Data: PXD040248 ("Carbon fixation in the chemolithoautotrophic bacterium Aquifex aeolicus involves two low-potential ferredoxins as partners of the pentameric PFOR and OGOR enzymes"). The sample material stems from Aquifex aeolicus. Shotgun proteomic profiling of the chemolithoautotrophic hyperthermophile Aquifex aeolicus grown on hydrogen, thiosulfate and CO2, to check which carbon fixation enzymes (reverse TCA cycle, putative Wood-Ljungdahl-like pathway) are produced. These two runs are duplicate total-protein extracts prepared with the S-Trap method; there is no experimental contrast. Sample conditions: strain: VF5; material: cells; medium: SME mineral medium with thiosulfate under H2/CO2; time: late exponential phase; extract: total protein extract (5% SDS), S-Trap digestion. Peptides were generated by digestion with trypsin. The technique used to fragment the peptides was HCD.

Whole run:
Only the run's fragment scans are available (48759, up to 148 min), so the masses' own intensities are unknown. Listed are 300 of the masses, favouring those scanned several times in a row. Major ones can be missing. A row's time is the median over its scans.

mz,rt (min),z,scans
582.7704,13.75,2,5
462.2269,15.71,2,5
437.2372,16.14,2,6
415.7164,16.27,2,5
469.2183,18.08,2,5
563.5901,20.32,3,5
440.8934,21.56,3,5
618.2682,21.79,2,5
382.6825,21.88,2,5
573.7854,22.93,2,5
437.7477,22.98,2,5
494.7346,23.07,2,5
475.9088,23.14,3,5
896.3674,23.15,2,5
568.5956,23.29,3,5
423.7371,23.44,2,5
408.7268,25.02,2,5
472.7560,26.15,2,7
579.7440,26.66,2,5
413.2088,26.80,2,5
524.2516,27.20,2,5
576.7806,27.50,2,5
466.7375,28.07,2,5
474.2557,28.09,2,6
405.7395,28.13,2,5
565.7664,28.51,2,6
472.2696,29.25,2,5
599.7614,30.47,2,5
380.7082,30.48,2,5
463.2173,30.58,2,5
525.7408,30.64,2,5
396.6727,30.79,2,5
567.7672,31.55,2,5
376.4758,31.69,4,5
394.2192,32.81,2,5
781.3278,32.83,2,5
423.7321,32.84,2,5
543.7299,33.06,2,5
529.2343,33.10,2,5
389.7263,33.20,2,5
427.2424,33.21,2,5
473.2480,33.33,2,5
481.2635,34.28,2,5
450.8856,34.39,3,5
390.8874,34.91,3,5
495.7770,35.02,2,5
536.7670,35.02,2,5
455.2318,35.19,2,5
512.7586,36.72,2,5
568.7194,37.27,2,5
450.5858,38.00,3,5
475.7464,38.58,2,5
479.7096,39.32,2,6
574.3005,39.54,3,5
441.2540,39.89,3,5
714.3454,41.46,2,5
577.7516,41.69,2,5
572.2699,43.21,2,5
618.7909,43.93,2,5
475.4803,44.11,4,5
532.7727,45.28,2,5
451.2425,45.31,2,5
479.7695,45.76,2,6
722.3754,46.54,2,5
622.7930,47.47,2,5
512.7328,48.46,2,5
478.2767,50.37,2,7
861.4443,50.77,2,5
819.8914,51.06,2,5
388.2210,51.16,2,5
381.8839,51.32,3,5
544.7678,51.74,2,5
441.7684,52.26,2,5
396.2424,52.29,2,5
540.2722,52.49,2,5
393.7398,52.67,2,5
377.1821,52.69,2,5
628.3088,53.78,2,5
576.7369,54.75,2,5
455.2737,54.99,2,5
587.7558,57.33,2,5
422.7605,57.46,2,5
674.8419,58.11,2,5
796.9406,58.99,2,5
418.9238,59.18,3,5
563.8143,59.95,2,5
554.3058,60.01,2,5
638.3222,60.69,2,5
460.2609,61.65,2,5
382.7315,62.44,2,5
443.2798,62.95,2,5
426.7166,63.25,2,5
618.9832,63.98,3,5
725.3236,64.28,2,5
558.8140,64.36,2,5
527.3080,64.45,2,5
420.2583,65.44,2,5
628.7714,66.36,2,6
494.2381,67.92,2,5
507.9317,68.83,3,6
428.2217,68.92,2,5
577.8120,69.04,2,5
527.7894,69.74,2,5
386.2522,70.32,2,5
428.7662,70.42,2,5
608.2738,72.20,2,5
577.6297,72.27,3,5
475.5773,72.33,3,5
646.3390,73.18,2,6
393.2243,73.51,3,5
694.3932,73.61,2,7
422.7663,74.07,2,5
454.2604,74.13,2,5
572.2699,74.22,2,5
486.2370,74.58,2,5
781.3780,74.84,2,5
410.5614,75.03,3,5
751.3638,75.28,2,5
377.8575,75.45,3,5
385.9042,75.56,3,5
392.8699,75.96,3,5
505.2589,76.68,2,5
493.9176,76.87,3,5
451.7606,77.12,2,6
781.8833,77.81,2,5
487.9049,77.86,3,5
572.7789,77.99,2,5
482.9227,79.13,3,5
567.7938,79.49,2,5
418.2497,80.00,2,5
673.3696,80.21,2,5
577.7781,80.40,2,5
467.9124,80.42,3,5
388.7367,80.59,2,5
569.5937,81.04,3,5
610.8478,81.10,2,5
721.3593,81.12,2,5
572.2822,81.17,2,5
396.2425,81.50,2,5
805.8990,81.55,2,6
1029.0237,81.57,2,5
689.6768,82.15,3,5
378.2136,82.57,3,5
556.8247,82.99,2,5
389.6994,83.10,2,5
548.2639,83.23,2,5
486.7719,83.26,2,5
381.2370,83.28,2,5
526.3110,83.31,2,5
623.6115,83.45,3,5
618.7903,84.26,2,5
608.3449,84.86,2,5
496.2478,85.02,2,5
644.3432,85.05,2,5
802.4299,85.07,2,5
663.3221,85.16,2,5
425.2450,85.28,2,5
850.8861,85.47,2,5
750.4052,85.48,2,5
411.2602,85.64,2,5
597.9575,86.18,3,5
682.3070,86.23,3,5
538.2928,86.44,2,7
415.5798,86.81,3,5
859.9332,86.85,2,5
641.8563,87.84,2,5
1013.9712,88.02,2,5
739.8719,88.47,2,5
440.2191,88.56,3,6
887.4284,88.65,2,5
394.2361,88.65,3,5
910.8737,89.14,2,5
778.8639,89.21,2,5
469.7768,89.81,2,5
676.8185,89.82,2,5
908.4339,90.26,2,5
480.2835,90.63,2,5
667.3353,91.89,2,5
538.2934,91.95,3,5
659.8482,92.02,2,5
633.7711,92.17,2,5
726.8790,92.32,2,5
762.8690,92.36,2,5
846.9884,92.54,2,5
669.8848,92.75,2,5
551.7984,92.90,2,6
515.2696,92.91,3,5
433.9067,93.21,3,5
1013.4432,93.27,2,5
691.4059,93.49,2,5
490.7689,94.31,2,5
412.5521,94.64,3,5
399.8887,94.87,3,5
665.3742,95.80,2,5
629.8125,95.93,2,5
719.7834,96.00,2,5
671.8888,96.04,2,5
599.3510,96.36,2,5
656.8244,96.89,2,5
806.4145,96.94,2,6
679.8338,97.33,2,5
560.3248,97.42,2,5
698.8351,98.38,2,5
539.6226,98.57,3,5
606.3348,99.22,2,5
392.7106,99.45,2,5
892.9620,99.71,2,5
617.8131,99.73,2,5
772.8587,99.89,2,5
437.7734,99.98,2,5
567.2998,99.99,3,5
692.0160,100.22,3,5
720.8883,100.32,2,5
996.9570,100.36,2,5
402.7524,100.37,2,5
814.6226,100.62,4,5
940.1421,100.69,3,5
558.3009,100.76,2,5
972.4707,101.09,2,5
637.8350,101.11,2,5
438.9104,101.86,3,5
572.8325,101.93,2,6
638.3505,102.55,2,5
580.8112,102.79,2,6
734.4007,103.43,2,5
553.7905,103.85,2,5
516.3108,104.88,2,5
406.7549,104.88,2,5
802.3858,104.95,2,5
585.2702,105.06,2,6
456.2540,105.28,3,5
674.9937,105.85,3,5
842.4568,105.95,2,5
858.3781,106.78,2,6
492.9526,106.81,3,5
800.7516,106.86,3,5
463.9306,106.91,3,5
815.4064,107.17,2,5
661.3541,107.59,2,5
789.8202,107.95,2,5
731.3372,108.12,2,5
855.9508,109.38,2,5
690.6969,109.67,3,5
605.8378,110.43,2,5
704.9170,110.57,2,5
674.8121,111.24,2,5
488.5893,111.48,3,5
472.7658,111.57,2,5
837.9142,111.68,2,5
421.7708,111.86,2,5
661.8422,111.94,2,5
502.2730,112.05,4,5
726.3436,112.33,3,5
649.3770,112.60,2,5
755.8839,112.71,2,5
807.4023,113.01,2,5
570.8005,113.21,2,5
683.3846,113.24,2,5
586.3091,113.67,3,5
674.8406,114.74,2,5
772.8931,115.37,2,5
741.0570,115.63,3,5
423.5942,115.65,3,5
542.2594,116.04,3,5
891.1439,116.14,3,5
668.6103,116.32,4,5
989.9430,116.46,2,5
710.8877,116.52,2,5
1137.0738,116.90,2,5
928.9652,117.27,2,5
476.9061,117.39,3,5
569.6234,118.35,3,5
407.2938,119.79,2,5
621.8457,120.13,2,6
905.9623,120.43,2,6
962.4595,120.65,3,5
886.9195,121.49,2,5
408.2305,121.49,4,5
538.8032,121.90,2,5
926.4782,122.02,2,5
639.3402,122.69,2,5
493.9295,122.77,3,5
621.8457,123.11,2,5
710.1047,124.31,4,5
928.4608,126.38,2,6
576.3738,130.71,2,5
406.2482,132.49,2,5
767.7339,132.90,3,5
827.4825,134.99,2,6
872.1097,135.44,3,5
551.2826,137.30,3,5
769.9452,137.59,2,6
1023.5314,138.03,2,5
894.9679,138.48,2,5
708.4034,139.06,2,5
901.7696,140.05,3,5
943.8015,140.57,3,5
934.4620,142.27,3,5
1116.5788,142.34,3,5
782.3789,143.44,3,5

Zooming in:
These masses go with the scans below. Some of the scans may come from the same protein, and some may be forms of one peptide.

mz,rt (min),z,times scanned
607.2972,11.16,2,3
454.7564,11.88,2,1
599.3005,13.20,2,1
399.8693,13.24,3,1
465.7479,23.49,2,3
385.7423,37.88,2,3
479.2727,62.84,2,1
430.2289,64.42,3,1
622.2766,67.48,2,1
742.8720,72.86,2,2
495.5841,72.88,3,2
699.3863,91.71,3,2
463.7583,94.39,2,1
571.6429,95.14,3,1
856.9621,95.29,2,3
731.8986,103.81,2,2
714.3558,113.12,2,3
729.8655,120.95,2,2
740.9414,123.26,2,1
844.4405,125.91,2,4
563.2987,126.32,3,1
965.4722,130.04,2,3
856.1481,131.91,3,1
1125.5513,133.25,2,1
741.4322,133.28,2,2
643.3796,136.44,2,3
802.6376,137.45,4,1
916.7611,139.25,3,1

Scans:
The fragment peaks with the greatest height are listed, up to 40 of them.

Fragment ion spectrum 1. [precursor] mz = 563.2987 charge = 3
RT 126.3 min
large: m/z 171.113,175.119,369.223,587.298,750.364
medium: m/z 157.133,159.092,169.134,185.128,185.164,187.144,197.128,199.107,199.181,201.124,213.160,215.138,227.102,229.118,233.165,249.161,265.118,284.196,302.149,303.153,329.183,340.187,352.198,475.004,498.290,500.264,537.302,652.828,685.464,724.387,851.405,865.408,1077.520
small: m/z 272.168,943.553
Ions assigned: {"AL-CO internal": 157.133, "b2+": 171.113, "y1+": 175.119, "AL internal": 185.128, "LV-CO internal": 185.164, "LT-CO internal": 187.144, "LT-H2O internal": 197.128, "PE-CO internal": 199.107, "LV internal": 213.160, "LT internal": 215.138, "PE internal": 227.102, "TY internal": 265.118, "y2+": 272.168, "b3+": 284.196, "PEL internal": 340.187, "y3-NH3+": 352.198, "y3+": 369.223, "b5+": 498.290, "y4+": 500.264, "y5+": 587.298, "b7+": 724.387, "y6+": 750.364, "y7+": 851.405}
What it could be:
1. VALVDPELTYSMPPR - 90%
Protein: 1,3 propanediol dehydrogenase (dhaT, O67218)

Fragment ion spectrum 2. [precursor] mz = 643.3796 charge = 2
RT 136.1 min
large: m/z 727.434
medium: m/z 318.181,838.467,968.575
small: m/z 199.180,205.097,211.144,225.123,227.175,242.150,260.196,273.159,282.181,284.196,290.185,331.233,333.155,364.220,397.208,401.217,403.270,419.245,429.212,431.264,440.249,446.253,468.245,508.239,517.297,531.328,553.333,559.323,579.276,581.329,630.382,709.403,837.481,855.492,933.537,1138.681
Ions assigned: {"IL-CO internal": 199.180, "b2+": 205.097, "PL internal": 211.144, "IL internal": 227.175, "LQ internal": 242.150, "y2+": 260.196, "PLA internal": 282.181, "GIL internal": 284.196, "a3+": 290.185, "b3+": 318.181, "y3+": 331.233, "y7++": 364.220, "PLAD internal": 397.208, "a4+": 403.270, "y8-H2O++": 419.245, "b4+": 431.264, "PLADA internal": 468.245, "y5+": 517.297, "a5+": 531.328, "b5+": 559.323, "PLADAL internal": 581.329, "y6+": 630.382, "y7+": 727.434, "y8-H2O+": 837.481, "y8-NH3+": 838.467, "y8+": 855.492, "y9+": 968.575, "y11+": 1138.681}
What it could be:
1. FGILQPLADALK - 99%
Protein: NADH-quinone oxidoreductase subunit H (nuoH, O67336)

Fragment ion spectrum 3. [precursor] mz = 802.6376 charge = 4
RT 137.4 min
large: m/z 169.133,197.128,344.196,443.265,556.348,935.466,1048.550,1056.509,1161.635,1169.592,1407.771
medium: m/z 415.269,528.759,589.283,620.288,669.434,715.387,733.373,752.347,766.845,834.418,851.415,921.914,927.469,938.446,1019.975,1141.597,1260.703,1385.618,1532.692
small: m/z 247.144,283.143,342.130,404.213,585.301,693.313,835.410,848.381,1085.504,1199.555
Ions assigned: {"PDE internal": 342.130, "PVF internal": 344.196, "b10++": 528.759, "b11++": 585.301, "y5+": 589.283, "y12++": 693.313, "b7+": 715.387, "y6+": 752.347, "y13++": 766.845, "y14++": 848.381, "y7+": 851.415, "y15++": 921.914, "b9+": 927.469, "y8+": 938.446, "y17++": 1019.975, "b10+": 1056.509, "a11+": 1141.597, "b11+": 1169.592, "y10+": 1199.555, "y12+": 1385.618, "y13+": 1532.692}
What it could be:
1. VGFRPGTPDELPVFYFGENFSVYGGHYR - 99%
Protein: FAD dependent oxidoreductase domain-containing protein (aq_707, O66924)

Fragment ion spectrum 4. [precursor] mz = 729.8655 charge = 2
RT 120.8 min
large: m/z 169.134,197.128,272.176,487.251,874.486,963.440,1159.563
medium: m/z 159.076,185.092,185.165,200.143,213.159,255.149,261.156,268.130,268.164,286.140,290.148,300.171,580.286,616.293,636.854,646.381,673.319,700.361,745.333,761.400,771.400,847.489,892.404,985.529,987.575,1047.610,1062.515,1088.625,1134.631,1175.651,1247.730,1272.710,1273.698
Ions assigned: {"y2+": 261.156, "PVA internal": 268.164, "a2+": 272.176, "b2+": 300.171, "y4+": 487.251, "y10++": 580.286, "y5+": 616.293, "PVAFEE internal": 673.319, "y6+": 745.333, "y7+": 892.404, "y8+": 963.440, "y9+": 1062.515, "y10+": 1159.563}
What it could be:
1. WLPVAFEEPENK - 99%
Protein: 1,3 propanediol dehydrogenase (dhaT, O67218)
Probable second peptide in the scan: GEPSTILDLTEGVK, charge 2, m/z 729.89; its peaks: y6+ 646.381, y7+ 761.400, y8+ 874.486, y9+ 987.575, y10+ 1088.625, y11+ 1175.651, y12+ 1272.710

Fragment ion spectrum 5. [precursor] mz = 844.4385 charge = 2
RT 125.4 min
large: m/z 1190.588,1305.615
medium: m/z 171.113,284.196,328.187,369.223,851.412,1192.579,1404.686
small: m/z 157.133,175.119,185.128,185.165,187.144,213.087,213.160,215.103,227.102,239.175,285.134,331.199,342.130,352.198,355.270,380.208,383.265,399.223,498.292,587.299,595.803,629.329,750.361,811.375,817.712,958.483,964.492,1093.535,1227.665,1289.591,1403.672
Same neutral mass as scan 1, in a different charge state. Recurring here: that scan's b2+, b3+, b5+, y1+, y3+, y5+, y6+ and y7+.
Ions assigned: {"AL-CO internal": 157.133, "b2+": 171.113, "y1+": 175.119, "AL internal": 185.128, "LV-CO internal": 185.165, "DP internal": 213.087, "LV internal": 213.160, "VD internal": 215.103, "PE internal": 227.102, "b3+": 284.196, "LVD internal": 328.187, "DPE internal": 342.130, "y3-NH3+": 352.198, "a4+": 355.270, "y3+": 369.223, "b4+": 383.265, "ALVD internal": 399.223, "b5+": 498.292, "y5+": 587.299, "y10++": 595.803, "y6+": 750.361, "y7+": 851.412, "y8+": 964.492, "y9+": 1093.535, "y10+": 1190.588, "y11+": 1305.615, "y12+": 1404.686}
What it could be:
1. VALVDPELTYSMPPR - 99%
Protein: 1,3 propanediol dehydrogenase (dhaT, O67218)

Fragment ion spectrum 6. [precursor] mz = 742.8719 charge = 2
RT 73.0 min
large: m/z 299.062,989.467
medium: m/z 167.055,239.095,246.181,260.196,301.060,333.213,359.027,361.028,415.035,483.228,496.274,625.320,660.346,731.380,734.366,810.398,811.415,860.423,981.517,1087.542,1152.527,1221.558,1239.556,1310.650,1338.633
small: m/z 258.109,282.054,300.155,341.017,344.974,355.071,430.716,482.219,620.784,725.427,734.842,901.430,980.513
Ions assigned: {"y2+": 246.181, "y3+": 333.213, "b7++": 430.716, "y4+": 496.274, "y5+": 625.320, "b5+": 660.346, "b6+": 731.380, "precursor-NH3++": 734.366, "b7+": 860.423, "b8+": 989.467, "b9+": 1152.527, "b10-H2O+": 1221.558, "b10+": 1239.556, "b11+": 1338.633}
What it could be:
1. RENFIAEEYSVK - 99%
Protein: 1,3 propanediol dehydrogenase (dhaT, O67218)

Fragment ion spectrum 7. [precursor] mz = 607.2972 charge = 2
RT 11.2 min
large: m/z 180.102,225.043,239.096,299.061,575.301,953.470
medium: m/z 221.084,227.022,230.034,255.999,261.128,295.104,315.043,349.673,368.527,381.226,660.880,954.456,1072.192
Ions assigned: {"b2+": 261.128, "y3+": 381.226, "precursor-CH4SO++": 575.301, "y8+": 953.470}
What it could be:
1. LM(ox)GEEEKPHK - 60%
Protein: 1,3 propanediol dehydrogenase (dhaT, O67218), if the peptide is right

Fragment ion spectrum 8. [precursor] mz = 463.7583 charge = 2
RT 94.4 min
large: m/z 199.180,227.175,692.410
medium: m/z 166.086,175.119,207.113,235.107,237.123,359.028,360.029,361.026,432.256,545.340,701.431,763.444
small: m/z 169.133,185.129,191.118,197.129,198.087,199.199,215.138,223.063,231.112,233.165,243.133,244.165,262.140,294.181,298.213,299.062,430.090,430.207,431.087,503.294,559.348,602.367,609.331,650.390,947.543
Ions assigned: {"y1+": 175.119, "a2+": 207.113, "b2+": 235.107, "y4+": 432.256, "y5+": 545.340, "y6+": 692.410, "y7+": 763.444}
What it could be:
1. YAFIGSLR - 99%
Protein: NADH-quinone oxidoreductase subunit H (nuoH, O67336)

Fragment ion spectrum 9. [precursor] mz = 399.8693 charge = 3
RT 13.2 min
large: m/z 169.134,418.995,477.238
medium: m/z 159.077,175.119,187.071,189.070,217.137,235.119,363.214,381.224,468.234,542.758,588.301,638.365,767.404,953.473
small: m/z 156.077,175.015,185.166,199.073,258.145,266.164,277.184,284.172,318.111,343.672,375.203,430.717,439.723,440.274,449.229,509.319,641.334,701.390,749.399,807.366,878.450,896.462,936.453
Ions assigned: {"GE-CO internal": 159.077, "GE internal": 187.071, "MG internal": 189.070, "a2+": 217.137, "PH internal": 235.119, "EK internal": 258.145, "y2-H2O+": 266.164, "y2+": 284.172, "MGE internal": 318.111, "y3-H2O+": 363.214, "y6-H2O++": 375.203, "y3+": 381.224, "y7-H2O++": 439.723, "y8-H2O++": 468.234, "y8++": 477.238, "y4+": 509.319, "y9++": 542.758, "y5+": 638.365, "y6-H2O+": 749.399, "y6+": 767.404, "y8-NH3+": 936.453, "y8+": 953.473}
What it could be:
1. LMGEEEKPHK - 99%
Protein: 1,3 propanediol dehydrogenase (dhaT, O67218)

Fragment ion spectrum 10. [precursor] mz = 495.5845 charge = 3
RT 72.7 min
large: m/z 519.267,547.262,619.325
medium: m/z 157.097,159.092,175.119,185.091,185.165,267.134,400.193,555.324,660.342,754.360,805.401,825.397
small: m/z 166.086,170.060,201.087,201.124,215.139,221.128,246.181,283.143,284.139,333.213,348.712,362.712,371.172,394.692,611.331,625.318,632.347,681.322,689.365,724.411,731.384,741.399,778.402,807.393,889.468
The same neutral mass as scan 6, in a different charge state and at about the same time. The peaks in common include that scan's b5+, b6+, y2+, y3+ and y5+.
Ions assigned: {"y2+": 246.181, "y3+": 333.213, "b3+": 400.193, "a4+": 519.267, "b4+": 547.262, "y5+": 625.318, "a5+": 632.347, "b5+": 660.342, "b6+": 731.384, "y6+": 754.360, "y7-H2O+": 807.393, "y7+": 825.397}
What it could be:
1. RENFIAEEYSVK - 99%
Protein: 1,3 propanediol dehydrogenase (dhaT, O67218)

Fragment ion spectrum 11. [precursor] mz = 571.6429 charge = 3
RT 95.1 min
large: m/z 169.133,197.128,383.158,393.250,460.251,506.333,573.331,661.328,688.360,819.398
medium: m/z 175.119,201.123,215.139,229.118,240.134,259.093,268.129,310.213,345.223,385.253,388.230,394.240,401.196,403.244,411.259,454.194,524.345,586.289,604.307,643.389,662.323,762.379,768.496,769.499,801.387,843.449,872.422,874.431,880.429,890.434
Ions assigned: {"a2+": 169.133, "y1+": 175.119, "b2+": 197.128, "EV-CO internal": 201.123, "IT internal": 215.139, "EV internal": 229.118, "b3+": 310.213, "y3+": 388.230, "b4-H2O+": 393.250, "y8-H2O++": 401.196, "b4+": 411.259, "b5-H2O+": 506.333, "b5+": 524.345, "y5-H2O+": 586.289, "y5+": 604.307, "y6+": 661.328, "y7+": 762.379, "y8-H2O+": 801.387, "y8+": 819.398, "y9-H2O+": 872.422, "y9+": 890.434}
What it could be:
1. PVITIPTTAGTGSEVNR - 99%
Protein: 1,3 propanediol dehydrogenase (dhaT, O67218)

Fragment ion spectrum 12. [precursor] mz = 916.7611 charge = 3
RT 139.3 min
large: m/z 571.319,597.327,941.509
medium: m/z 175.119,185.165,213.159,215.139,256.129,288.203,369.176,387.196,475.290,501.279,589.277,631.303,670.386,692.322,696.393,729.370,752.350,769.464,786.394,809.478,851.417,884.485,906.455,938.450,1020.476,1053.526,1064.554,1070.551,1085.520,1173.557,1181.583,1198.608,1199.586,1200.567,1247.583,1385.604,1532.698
Relative to scan 3, this peptide measures about 459.26 Da lighter. Shared peaks include that scan's y5+, y6+, y7+, y8+, y12+ and y13+. Shifted by that mass: that scan's b7+ to 256.129 (b3+ here).
Ions assigned: {"y1+": 175.119, "b3+": 256.129, "y5+": 589.277, "b7-H2O+": 692.322, "y6+": 752.350, "y7+": 851.417, "b9+": 906.455, "y8+": 938.450, "b10+": 1053.526, "y9+": 1085.520, "y12+": 1385.604, "y13+": 1532.698}
What it could be:
1. PGTPDELPVFYFGENFSVYGGHYR - 90%
Protein: FAD dependent oxidoreductase domain-containing protein (aq_707, O66924)

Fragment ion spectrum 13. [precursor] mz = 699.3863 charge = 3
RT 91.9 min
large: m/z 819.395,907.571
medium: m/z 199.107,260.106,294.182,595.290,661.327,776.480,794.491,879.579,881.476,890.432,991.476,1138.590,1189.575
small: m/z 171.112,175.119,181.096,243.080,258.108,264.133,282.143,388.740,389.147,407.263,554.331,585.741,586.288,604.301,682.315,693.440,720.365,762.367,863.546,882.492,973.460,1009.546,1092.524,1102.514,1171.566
Against scan 11, this peptide measures about 383.23 Da heavier. The peaks in common include that scan's y1+, y5+, y6+, y7+, y8+ and y9+. Shifted by that mass: that scan's b3+ to 693.440 (b6+ here), b4+ to 794.491 (b7+ here), b5+ to 907.571 (b8+ here).
Ions assigned: {"PT-CO internal": 171.112, "y1+": 175.119, "PT-H2O internal": 181.096, "PT internal": 199.107, "b7-H2O++": 388.740, "y5-H2O+": 586.288, "y12++": 595.290, "y5+": 604.301, "y6+": 661.327, "b6+": 693.440, "y7+": 762.367, "b7-H2O+": 776.480, "b7+": 794.491, "y8+": 819.395, "a8+": 879.579, "y9+": 890.432, "b8+": 907.571, "y10-H2O+": 973.460, "y10+": 991.476, "y11+": 1092.524, "y12-H2O+": 1171.566, "y12+": 1189.575}
What it could be:
1. LNRPVITIPTTAGTGSEVNR - 99%
Protein: 1,3 propanediol dehydrogenase (dhaT, O67218)

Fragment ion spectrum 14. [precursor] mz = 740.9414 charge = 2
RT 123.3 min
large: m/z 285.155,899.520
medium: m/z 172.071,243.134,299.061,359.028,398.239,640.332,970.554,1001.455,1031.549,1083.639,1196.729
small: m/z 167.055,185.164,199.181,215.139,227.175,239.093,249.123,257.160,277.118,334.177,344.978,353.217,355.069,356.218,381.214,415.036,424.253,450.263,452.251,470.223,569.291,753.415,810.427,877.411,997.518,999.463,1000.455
Ions assigned: {"b2+": 172.071, "IL-CO internal": 199.181, "IL internal": 227.175, "a3+": 257.160, "b3+": 285.155, "LAPA internal": 353.217, "b4-NH3+": 381.214, "b4+": 398.239, "y9++": 450.263, "PATAE internal": 470.223, "PATAEV internal": 569.291, "y9+": 899.520, "y10+": 970.554, "y11+": 1083.639, "y12+": 1196.729}
What it could be:
1. NGILLAPATAEVALK - 90%
Protein: FAD dependent oxidoreductase domain-containing protein (aq_707, O66924)

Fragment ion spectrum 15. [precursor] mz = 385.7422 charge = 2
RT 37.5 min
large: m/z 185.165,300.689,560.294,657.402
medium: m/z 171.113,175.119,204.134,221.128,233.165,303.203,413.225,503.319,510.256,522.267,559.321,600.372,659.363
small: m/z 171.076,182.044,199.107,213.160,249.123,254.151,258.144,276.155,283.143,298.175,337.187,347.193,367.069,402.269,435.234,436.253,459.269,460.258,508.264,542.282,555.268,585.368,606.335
Ions assigned: {"b2+": 171.113, "y2+": 204.134, "PTV internal": 298.175, "y6++": 300.689, "y3+": 303.203, "y4+": 402.269, "y5+": 503.319, "y6+": 600.372}
What it could be:
1. LGPTVVGK - 99%
Protein: NADH-quinone oxidoreductase subunit H (nuoH, O67336)

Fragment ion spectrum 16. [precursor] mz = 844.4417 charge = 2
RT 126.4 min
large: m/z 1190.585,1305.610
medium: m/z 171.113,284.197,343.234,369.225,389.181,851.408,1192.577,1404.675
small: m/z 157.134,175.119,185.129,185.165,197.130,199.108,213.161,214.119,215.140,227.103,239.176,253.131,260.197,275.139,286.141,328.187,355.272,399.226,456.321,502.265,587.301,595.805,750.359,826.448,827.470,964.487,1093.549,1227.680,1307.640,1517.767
The same neutral mass as scan 1, at another charge and at about the same time. The peaks in common include that scan's b2+, b3+, y1+, y3+, y5+, y6+ and y7+.
Ions assigned: {"AL-CO internal": 157.134, "b2+": 171.113, "y1+": 175.119, "AL internal": 185.129, "LV-CO internal": 185.165, "LT-H2O internal": 197.130, "PE-CO internal": 199.108, "LV internal": 213.161, "LT internal": 215.140, "PE internal": 227.103, "b3+": 284.197, "LVD internal": 328.187, "y3+": 369.225, "ALVD internal": 399.226, "y5+": 587.301, "y10++": 595.805, "y6+": 750.359, "y7+": 851.408, "y8+": 964.487, "y9+": 1093.549, "y10+": 1190.585, "y11+": 1305.610, "y12+": 1404.675, "y13+": 1517.767}
What it could be:
1. VALVDPELTYSMPPR - 99%
Protein: 1,3 propanediol dehydrogenase (dhaT, O67218)

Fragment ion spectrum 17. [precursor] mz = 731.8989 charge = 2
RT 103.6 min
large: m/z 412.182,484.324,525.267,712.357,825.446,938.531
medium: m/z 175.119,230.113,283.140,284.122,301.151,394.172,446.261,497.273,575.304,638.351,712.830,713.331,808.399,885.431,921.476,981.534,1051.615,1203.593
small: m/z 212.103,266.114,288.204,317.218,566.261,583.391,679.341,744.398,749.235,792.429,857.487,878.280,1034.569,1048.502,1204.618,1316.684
Ions assigned: no ion series assigned
What it could be: unknown

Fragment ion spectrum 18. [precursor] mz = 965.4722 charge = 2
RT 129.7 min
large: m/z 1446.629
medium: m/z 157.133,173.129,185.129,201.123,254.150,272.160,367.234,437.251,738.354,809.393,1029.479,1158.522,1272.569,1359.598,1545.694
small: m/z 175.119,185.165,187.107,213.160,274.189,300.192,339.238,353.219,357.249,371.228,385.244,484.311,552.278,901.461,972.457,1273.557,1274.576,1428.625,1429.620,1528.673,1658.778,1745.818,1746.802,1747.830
Ions assigned: {"a2+": 157.133, "IS-CO internal": 173.129, "y1+": 175.119, "b2+": 185.129, "IV-CO internal": 185.165, "VS internal": 187.107, "IS internal": 201.123, "IV internal": 213.160, "b3-H2O+": 254.150, "b3+": 272.160, "y2+": 274.189, "SIV internal": 300.192, "a4+": 357.249, "b4-H2O+": 367.234, "b4+": 385.244, "y3+": 437.251, "b5+": 484.311, "y4+": 552.278, "y5+": 738.354, "y6+": 809.393, "b9+": 901.461, "y7+": 972.457, "y8+": 1029.479, "y9+": 1158.522, "y10+": 1272.569, "y11+": 1359.598, "y12-H2O+": 1428.625, "y12-NH3+": 1429.620, "y12+": 1446.629, "y13-NH3+": 1528.673, "y13+": 1545.694, "y14+": 1658.778, "y15+": 1745.818}
What it could be:
1. AISIVSSNEGYAWDYVR - 99%
Protein: 1,3 propanediol dehydrogenase (dhaT, O67218)

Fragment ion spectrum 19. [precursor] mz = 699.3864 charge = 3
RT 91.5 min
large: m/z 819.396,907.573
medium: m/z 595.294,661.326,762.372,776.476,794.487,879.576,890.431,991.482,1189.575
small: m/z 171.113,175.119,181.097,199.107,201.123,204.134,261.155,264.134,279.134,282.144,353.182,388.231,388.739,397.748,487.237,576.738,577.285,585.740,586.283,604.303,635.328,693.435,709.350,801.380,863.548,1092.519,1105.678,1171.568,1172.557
The same precursor as scan 13 and at about the same time. Shared peaks include that scan's y6+, y7+, y8+, y9+, y10+, y11+, y12+ and y12++.
Ions assigned: {"PT-CO internal": 171.113, "y1+": 175.119, "PT-H2O internal": 181.097, "PT internal": 199.107, "y3+": 388.231, "b7-H2O++": 388.739, "b7++": 397.748, "y10-H2O++": 487.237, "y12-H2O++": 586.283, "y12++": 595.294, "y5+": 604.303, "y6+": 661.326, "b6+": 693.435, "y7+": 762.372, "b7-H2O+": 776.476, "b7+": 794.487, "y8-H2O+": 801.380, "y8+": 819.396, "a8+": 879.576, "y9+": 890.431, "b8+": 907.573, "y10+": 991.482, "y11+": 1092.519, "b10+": 1105.678, "y12-H2O+": 1171.568, "y12-NH3+": 1172.557, "y12+": 1189.575}
What it could be:
1. LNRPVITIPTTAGTGSEVNR - 99%
Protein: 1,3 propanediol dehydrogenase (dhaT, O67218)

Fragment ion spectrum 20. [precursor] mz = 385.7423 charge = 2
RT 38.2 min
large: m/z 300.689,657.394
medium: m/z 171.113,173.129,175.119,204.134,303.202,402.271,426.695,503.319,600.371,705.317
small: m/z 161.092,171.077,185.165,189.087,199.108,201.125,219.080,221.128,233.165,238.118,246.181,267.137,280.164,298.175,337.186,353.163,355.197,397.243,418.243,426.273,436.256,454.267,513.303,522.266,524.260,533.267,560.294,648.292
Same precursor as scan 15. Recurring here: that scan's b2+, y2+, y3+, y4+, y5+, y6+ and y6++.
Ions assigned: {"b2+": 171.113, "TV-CO internal": 173.129, "PT internal": 199.108, "TV internal": 201.125, "y2+": 204.134, "PTV-H2O internal": 280.164, "PTV internal": 298.175, "y6++": 300.689, "y3+": 303.202, "GPTV internal": 355.197, "PTVV internal": 397.243, "y4+": 402.271, "PTVVG internal": 454.267, "y5+": 503.319, "y6+": 600.371, "y7+": 657.394}
What it could be:
1. LGPTVVGK - 99%
Protein: NADH-quinone oxidoreductase subunit H (nuoH, O67336)

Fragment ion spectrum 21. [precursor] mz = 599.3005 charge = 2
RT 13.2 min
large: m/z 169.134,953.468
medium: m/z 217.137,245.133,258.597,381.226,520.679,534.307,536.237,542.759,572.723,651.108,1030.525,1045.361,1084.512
The same neutral mass as scan 9, in a different charge state and at about the same time. Shared peaks include scan 9's y3+, y8+ and y9++.
Ions assigned: {"a2+": 217.137, "b2+": 245.133, "y3+": 381.226, "y9++": 542.759, "y8+": 953.468, "y9+": 1084.512}
What it could be:
1. LMGEEEKPHK - 90%
Protein: 1,3 propanediol dehydrogenase (dhaT, O67218)

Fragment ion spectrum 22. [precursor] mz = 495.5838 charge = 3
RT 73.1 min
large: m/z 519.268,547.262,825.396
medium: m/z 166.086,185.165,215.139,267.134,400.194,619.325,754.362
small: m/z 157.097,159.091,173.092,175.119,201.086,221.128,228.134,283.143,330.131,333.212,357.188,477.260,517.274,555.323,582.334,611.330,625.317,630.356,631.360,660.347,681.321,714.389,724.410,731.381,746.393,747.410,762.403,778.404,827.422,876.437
The same neutral mass as scan 6, at another charge and at about the same time. Recurring here: that scan's b5+, b6+, y3+ and y5+.
Ions assigned: {"AE-CO internal": 173.092, "AE internal": 201.086, "AEE internal": 330.131, "y3+": 333.212, "b6-H2O++": 357.188, "b3+": 400.194, "a4+": 519.268, "b4+": 547.262, "y5+": 625.317, "b5+": 660.347, "b6+": 731.381, "y6+": 754.362, "y7+": 825.396}
What it could be:
1. RENFIAEEYSVK - 99%
Protein: 1,3 propanediol dehydrogenase (dhaT, O67218)

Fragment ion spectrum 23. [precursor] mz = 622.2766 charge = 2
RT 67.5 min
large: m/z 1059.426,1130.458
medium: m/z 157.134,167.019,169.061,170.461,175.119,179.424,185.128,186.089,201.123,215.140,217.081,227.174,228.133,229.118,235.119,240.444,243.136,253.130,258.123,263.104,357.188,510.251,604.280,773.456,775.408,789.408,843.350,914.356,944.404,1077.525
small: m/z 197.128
Ions assigned: {"a2+": 157.134, "y1+": 175.119, "b2+": 185.128, "b5-H2O+": 510.251, "y8+": 1059.426, "y9+": 1130.458}
What it could be:
1. LAEDVYM(ox)C(cam)AR - 90%
Protein: 1,3 propanediol dehydrogenase (dhaT, O67218)

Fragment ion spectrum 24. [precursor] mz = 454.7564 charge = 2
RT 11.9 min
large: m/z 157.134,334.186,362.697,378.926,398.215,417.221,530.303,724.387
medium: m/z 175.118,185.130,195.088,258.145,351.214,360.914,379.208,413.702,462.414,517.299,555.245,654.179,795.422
Ions assigned: {"a2+": 157.134, "y1+": 175.118, "b2+": 185.130, "GH internal": 195.088, "y5++": 334.186, "a4+": 351.214, "y6++": 362.697, "b4+": 379.208, "y7++": 398.215, "y3+": 417.221, "y4+": 530.303, "y6+": 724.387, "y7+": 795.422}
What it could be:
1. LAGHIQNR - 99%
Protein: NADH-quinone oxidoreductase subunit H (nuoH, O67336)

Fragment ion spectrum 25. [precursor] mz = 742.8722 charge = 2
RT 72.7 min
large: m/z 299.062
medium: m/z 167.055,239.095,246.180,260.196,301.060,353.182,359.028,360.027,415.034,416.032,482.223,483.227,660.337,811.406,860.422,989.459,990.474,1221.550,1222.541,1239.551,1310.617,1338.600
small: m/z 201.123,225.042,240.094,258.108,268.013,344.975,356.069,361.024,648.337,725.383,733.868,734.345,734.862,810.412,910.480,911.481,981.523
Same precursor as scan 6 and at about the same time. The peaks in common include scan 6's b5+, b7+, b8+, b10+ and y2+.
Ions assigned: {"y2+": 246.180, "b5+": 660.337, "precursor-H2O++": 733.868, "precursor-NH3++": 734.345, "b7+": 860.422, "b8+": 989.459, "b10-H2O+": 1221.550, "b10-NH3+": 1222.541, "b10+": 1239.551, "y11-H2O+": 1310.617, "b11+": 1338.600}
What it could be:
1. RENFIAEEYSVK - 90%
Protein: 1,3 propanediol dehydrogenase (dhaT, O67218)

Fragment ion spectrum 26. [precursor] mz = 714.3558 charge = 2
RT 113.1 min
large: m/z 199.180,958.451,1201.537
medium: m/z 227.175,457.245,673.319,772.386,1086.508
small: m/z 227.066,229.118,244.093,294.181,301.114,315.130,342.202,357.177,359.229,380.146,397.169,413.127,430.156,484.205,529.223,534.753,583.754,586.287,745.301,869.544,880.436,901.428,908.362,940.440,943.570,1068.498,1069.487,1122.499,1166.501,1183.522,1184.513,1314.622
Ions assigned: {"a2+": 199.180, "b2+": 227.175, "ID internal": 229.118, "DQ internal": 244.093, "y2+": 294.181, "DQG internal": 301.114, "QGE internal": 315.130, "b3+": 342.202, "IDQ internal": 357.177, "SEY internal": 380.146, "DQGE internal": 430.156, "y3+": 457.245, "y9-H2O++": 534.753, "y4+": 586.287, "y5+": 673.319, "y6+": 772.386, "y7+": 901.428, "y8-H2O+": 940.440, "y8+": 958.451, "y9-H2O+": 1068.498, "y9-NH3+": 1069.487, "y9+": 1086.508, "y10-H2O+": 1183.522, "y10-NH3+": 1184.513, "y10+": 1201.537, "y11+": 1314.622}
What it could be:
1. LIDQGEVSEYFK - 99%
Protein: FAD dependent oxidoreductase domain-containing protein (aq_707, O66924)

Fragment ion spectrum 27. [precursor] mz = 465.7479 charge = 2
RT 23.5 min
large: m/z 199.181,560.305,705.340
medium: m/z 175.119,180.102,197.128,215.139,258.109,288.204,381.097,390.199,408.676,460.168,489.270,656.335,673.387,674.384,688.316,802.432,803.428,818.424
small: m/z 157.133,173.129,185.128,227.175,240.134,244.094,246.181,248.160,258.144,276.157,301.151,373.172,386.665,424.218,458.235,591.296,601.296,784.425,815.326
Ions assigned: {"b3+": 258.109, "y2-H2O+": 258.144, "y2+": 276.157, "y3-NH3+": 373.172, "y3+": 390.199, "b5-H2O+": 424.218, "y4+": 489.270, "y5+": 560.305, "y6+": 673.387, "y7-H2O+": 784.425, "y7+": 802.432}
What it could be:
1. GAEIAVNEK - 99%
Protein: 1,3 propanediol dehydrogenase (dhaT, O67218)

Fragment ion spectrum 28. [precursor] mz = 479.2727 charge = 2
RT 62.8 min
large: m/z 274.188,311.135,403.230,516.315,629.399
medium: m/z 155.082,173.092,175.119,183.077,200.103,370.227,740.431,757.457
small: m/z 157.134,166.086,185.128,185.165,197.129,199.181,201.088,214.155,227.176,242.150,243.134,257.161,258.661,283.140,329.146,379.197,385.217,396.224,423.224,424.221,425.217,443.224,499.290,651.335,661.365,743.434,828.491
Ions assigned: {"a2+": 173.092, "y1+": 175.119, "b2-H2O+": 183.077, "LL-CO internal": 199.181, "AQ internal": 200.103, "b2+": 201.088, "QL-CO internal": 214.155, "LL internal": 227.176, "QL internal": 242.150, "LE internal": 243.134, "y2-NH3+": 257.161, "y4++": 258.661, "y2+": 274.188, "b3-H2O+": 311.135, "b3+": 329.146, "y6-H2O++": 370.227, "y3-H2O+": 385.217, "y3+": 403.230, "b4-H2O+": 424.221, "y4-NH3+": 499.290, "y4+": 516.315, "y5+": 629.399, "y6-NH3+": 740.431, "y6+": 757.457, "y7+": 828.491}
What it could be:
1. EAQLLEVR - 99%
Protein: FAD dependent oxidoreductase domain-containing protein (aq_707, O66924)

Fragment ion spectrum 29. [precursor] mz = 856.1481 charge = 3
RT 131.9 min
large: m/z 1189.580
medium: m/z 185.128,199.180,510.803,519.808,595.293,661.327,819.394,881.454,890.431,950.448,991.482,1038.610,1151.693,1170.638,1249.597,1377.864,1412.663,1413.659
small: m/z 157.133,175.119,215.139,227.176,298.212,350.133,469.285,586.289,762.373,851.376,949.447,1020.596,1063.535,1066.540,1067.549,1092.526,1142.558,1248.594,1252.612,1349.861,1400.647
Relative to scan 19, this peptide measures about 470.29 Da heavier. Shared peaks include scan 19's y6+, y7+, y8+, y9+, y10+, y11+, y12+ and y12++. Shifted by that mass: that scan's b8+ to 1377.864 (b12+ here).
Ions assigned: {"y1+": 175.119, "a2+": 199.180, "IT internal": 215.139, "b2+": 227.176, "y5-H2O+": 586.289, "y12++": 595.293, "y6+": 661.327, "y7+": 762.373, "y8+": 819.394, "y9+": 890.431, "y10+": 991.482, "y11+": 1092.526, "y22++": 1170.638, "y12+": 1189.580, "a12+": 1349.861, "b12+": 1377.864}
What it could be:
1. LIPFLNRPVITIPTTAGTGSEVNR - 90%
Protein: 1,3 propanediol dehydrogenase (dhaT, O67218)

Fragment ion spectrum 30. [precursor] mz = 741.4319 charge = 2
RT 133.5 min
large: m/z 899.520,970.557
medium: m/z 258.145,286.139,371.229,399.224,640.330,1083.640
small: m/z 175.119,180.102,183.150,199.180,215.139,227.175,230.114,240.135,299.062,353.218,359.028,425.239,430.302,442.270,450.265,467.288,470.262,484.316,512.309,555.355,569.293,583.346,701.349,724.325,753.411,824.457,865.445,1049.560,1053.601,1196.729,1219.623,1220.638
Compared with scan 14, this peptide measures about 0.98 Da heavier. The peaks in common include scan 14's y9+, y9++, y10+, y11+ and y12+. Moved by the same mass: scan 14's b3+ to 286.139, b4+ to 399.224.
Ions assigned: {"IL-CO internal": 199.180, "IL internal": 227.175, "APA internal": 240.135, "a3+": 258.145, "b3+": 286.139, "LAPA internal": 353.218, "a4+": 371.229, "b4+": 399.224, "y4+": 430.302, "y9++": 450.265, "a5+": 484.316, "b5+": 512.309, "PATAEV internal": 569.293, "b6+": 583.346, "y9+": 899.520, "y10+": 970.557, "y11+": 1083.640, "y12+": 1196.729}
What it could be:
1. N(deam)GILLAPATAEVALK - 85%
Protein: FAD dependent oxidoreductase domain-containing protein (aq_707, O66924)

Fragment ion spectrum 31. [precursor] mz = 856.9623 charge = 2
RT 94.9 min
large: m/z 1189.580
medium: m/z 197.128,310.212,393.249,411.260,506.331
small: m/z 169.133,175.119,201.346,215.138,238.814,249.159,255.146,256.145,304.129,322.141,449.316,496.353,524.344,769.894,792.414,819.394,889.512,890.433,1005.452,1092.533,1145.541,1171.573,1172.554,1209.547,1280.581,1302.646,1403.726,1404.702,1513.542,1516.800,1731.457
The same neutral mass as scan 11, at another charge and at about the same time. Recurring here: scan 11's b2+, b3+, b4+, b5+, y1+, y8+ and y9+.
Ions assigned: {"a2+": 169.133, "y1+": 175.119, "b2+": 197.128, "IT internal": 215.138, "b3+": 310.212, "b4-H2O+": 393.249, "b4+": 411.260, "a5+": 496.353, "b5-H2O+": 506.331, "b5+": 524.344, "y8+": 819.394, "y9+": 890.433, "y11+": 1092.533, "y12-H2O+": 1171.573, "y12-NH3+": 1172.554, "y12+": 1189.580, "y15+": 1516.800}
What it could be:
1. PVITIPTTAGTGSEVNR - 99%
Protein: 1,3 propanediol dehydrogenase (dhaT, O67218)

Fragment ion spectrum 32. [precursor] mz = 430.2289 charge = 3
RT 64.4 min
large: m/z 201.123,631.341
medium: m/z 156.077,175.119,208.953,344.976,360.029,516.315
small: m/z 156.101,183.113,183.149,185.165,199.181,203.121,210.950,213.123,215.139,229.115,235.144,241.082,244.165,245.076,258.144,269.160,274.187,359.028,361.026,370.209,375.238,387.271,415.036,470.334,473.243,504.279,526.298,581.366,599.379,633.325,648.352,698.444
Ions assigned: {"y1+": 156.077, "y4++": 235.144, "y2+": 269.160, "y3+": 370.209, "b3+": 375.238, "b4+": 504.279, "y5+": 526.298, "b5+": 633.325}
What it could be:
1. KVFEEEGVTLH as its M+1 isotope - 90%
Protein: Heterodisulfide reductase subunit C (hdrC, O66717)

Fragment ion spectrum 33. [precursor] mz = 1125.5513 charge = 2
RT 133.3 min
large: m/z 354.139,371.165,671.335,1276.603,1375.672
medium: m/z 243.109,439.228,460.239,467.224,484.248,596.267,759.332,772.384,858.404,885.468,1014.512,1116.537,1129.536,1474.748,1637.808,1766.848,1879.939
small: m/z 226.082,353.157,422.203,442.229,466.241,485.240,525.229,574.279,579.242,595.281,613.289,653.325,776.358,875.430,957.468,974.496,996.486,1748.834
Ions assigned: {"b2-NH3+": 226.082, "b2+": 243.109, "b3-H2O+": 353.157, "b3-NH3+": 354.139, "b3+": 371.165, "y4-H2O+": 442.229, "y4+": 460.239, "b4-H2O+": 466.241, "b4-NH3+": 467.224, "b4+": 484.248, "PNPTD internal": 525.229, "y5+": 574.279, "b5-H2O+": 595.281, "b5-NH3+": 596.267, "b5+": 613.289, "y6-H2O+": 653.325, "y6+": 671.335, "b6-NH3+": 759.332, "y7+": 772.384, "b6+": 776.358, "b7-NH3+": 858.404, "b7+": 875.430, "y8+": 885.468, "b8-NH3+": 957.468, "b8+": 974.496, "y9+": 1014.512, "precursor-H2O++": 1116.537, "y10+": 1129.536, "y11+": 1276.603, "y12+": 1375.672, "y13+": 1474.748, "y14+": 1637.808, "y15-H2O+": 1748.834, "y15+": 1766.848, "y16+": 1879.939}
What it could be:
1. QNQIEYVVFDEITPNPTDK - 99%
Protein: 1,3 propanediol dehydrogenase (dhaT, O67218)

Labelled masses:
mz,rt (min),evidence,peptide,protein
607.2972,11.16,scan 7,LM(ox)GEEEKPHK (uncertain),"dhaT, if the peptide is right"
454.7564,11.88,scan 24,LAGHIQNR,nuoH
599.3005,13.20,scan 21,LMGEEEKPHK,dhaT
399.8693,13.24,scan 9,LMGEEEKPHK,dhaT
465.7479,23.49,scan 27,GAEIAVNEK,dhaT
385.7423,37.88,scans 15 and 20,LGPTVVGK,nuoH
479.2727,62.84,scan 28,EAQLLEVR,FAD dependent oxidoreductase domain-containing protein (O66924)
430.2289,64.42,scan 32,KVFEEEGVTLH as its M+1 isotope,hdrC
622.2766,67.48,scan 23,LAEDVYM(ox)C(cam)AR,dhaT
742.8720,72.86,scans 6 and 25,RENFIAEEYSVK,dhaT
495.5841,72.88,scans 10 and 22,RENFIAEEYSVK,dhaT
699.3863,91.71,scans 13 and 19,LNRPVITIPTTAGTGSEVNR,dhaT
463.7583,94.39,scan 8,YAFIGSLR,nuoH
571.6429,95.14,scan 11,PVITIPTTAGTGSEVNR,dhaT
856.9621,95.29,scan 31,PVITIPTTAGTGSEVNR,dhaT
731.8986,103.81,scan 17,no label,-
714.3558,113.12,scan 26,LIDQGEVSEYFK,FAD dependent oxidoreductase domain-containing protein (O66924)
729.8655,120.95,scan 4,WLPVAFEEPENK,dhaT
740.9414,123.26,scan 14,NGILLAPATAEVALK,FAD dependent oxidoreductase domain-containing protein (O66924)
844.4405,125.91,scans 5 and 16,VALVDPELTYSMPPR,dhaT
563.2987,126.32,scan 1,VALVDPELTYSMPPR,dhaT
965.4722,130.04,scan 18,AISIVSSNEGYAWDYVR,dhaT
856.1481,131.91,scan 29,LIPFLNRPVITIPTTAGTGSEVNR,dhaT
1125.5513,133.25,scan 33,QNQIEYVVFDEITPNPTDK,dhaT
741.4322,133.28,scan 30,N(deam)GILLAPATAEVALK,FAD dependent oxidoreductase domain-containing protein (O66924)
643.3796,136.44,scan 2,FGILQPLADALK,nuoH
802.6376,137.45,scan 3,VGFRPGTPDELPVFYFGENFSVYGGHYR,FAD dependent oxidoreductase domain-containing protein (O66924)
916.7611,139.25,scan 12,PGTPDELPVFYFGENFSVYGGHYR,FAD dependent oxidoreductase domain-containing protein (O66924)

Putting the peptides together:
- Scans 1, 4, 5, 6, 9, 10, 11, 13, 16, 18, 19, 21, 22, 23, 25, 27, 29, 31 and 33: 11 peptides of 1,3 propanediol dehydrogenase (dhaT, O67218). These scans cover residues 57-75, 80-88, 106-122, 129-152, 176-190, 211-222, 230-241, 311-320 and 351-360 of its 387 residues. Scan 7 may belong here too.
- Scans 2, 8, 15, 20 and 24: 4 peptides of NADH-quinone oxidoreductase subunit H (nuoH, O67336). These scans cover residues 36-63 and 147-154 of its 336 residues.
- Scans 3, 12, 14, 26, 28 and 30: 5 peptides of FAD dependent oxidoreductase domain-containing protein (aq_707, O66924). These scans cover residues 282-344 of its 353 residues.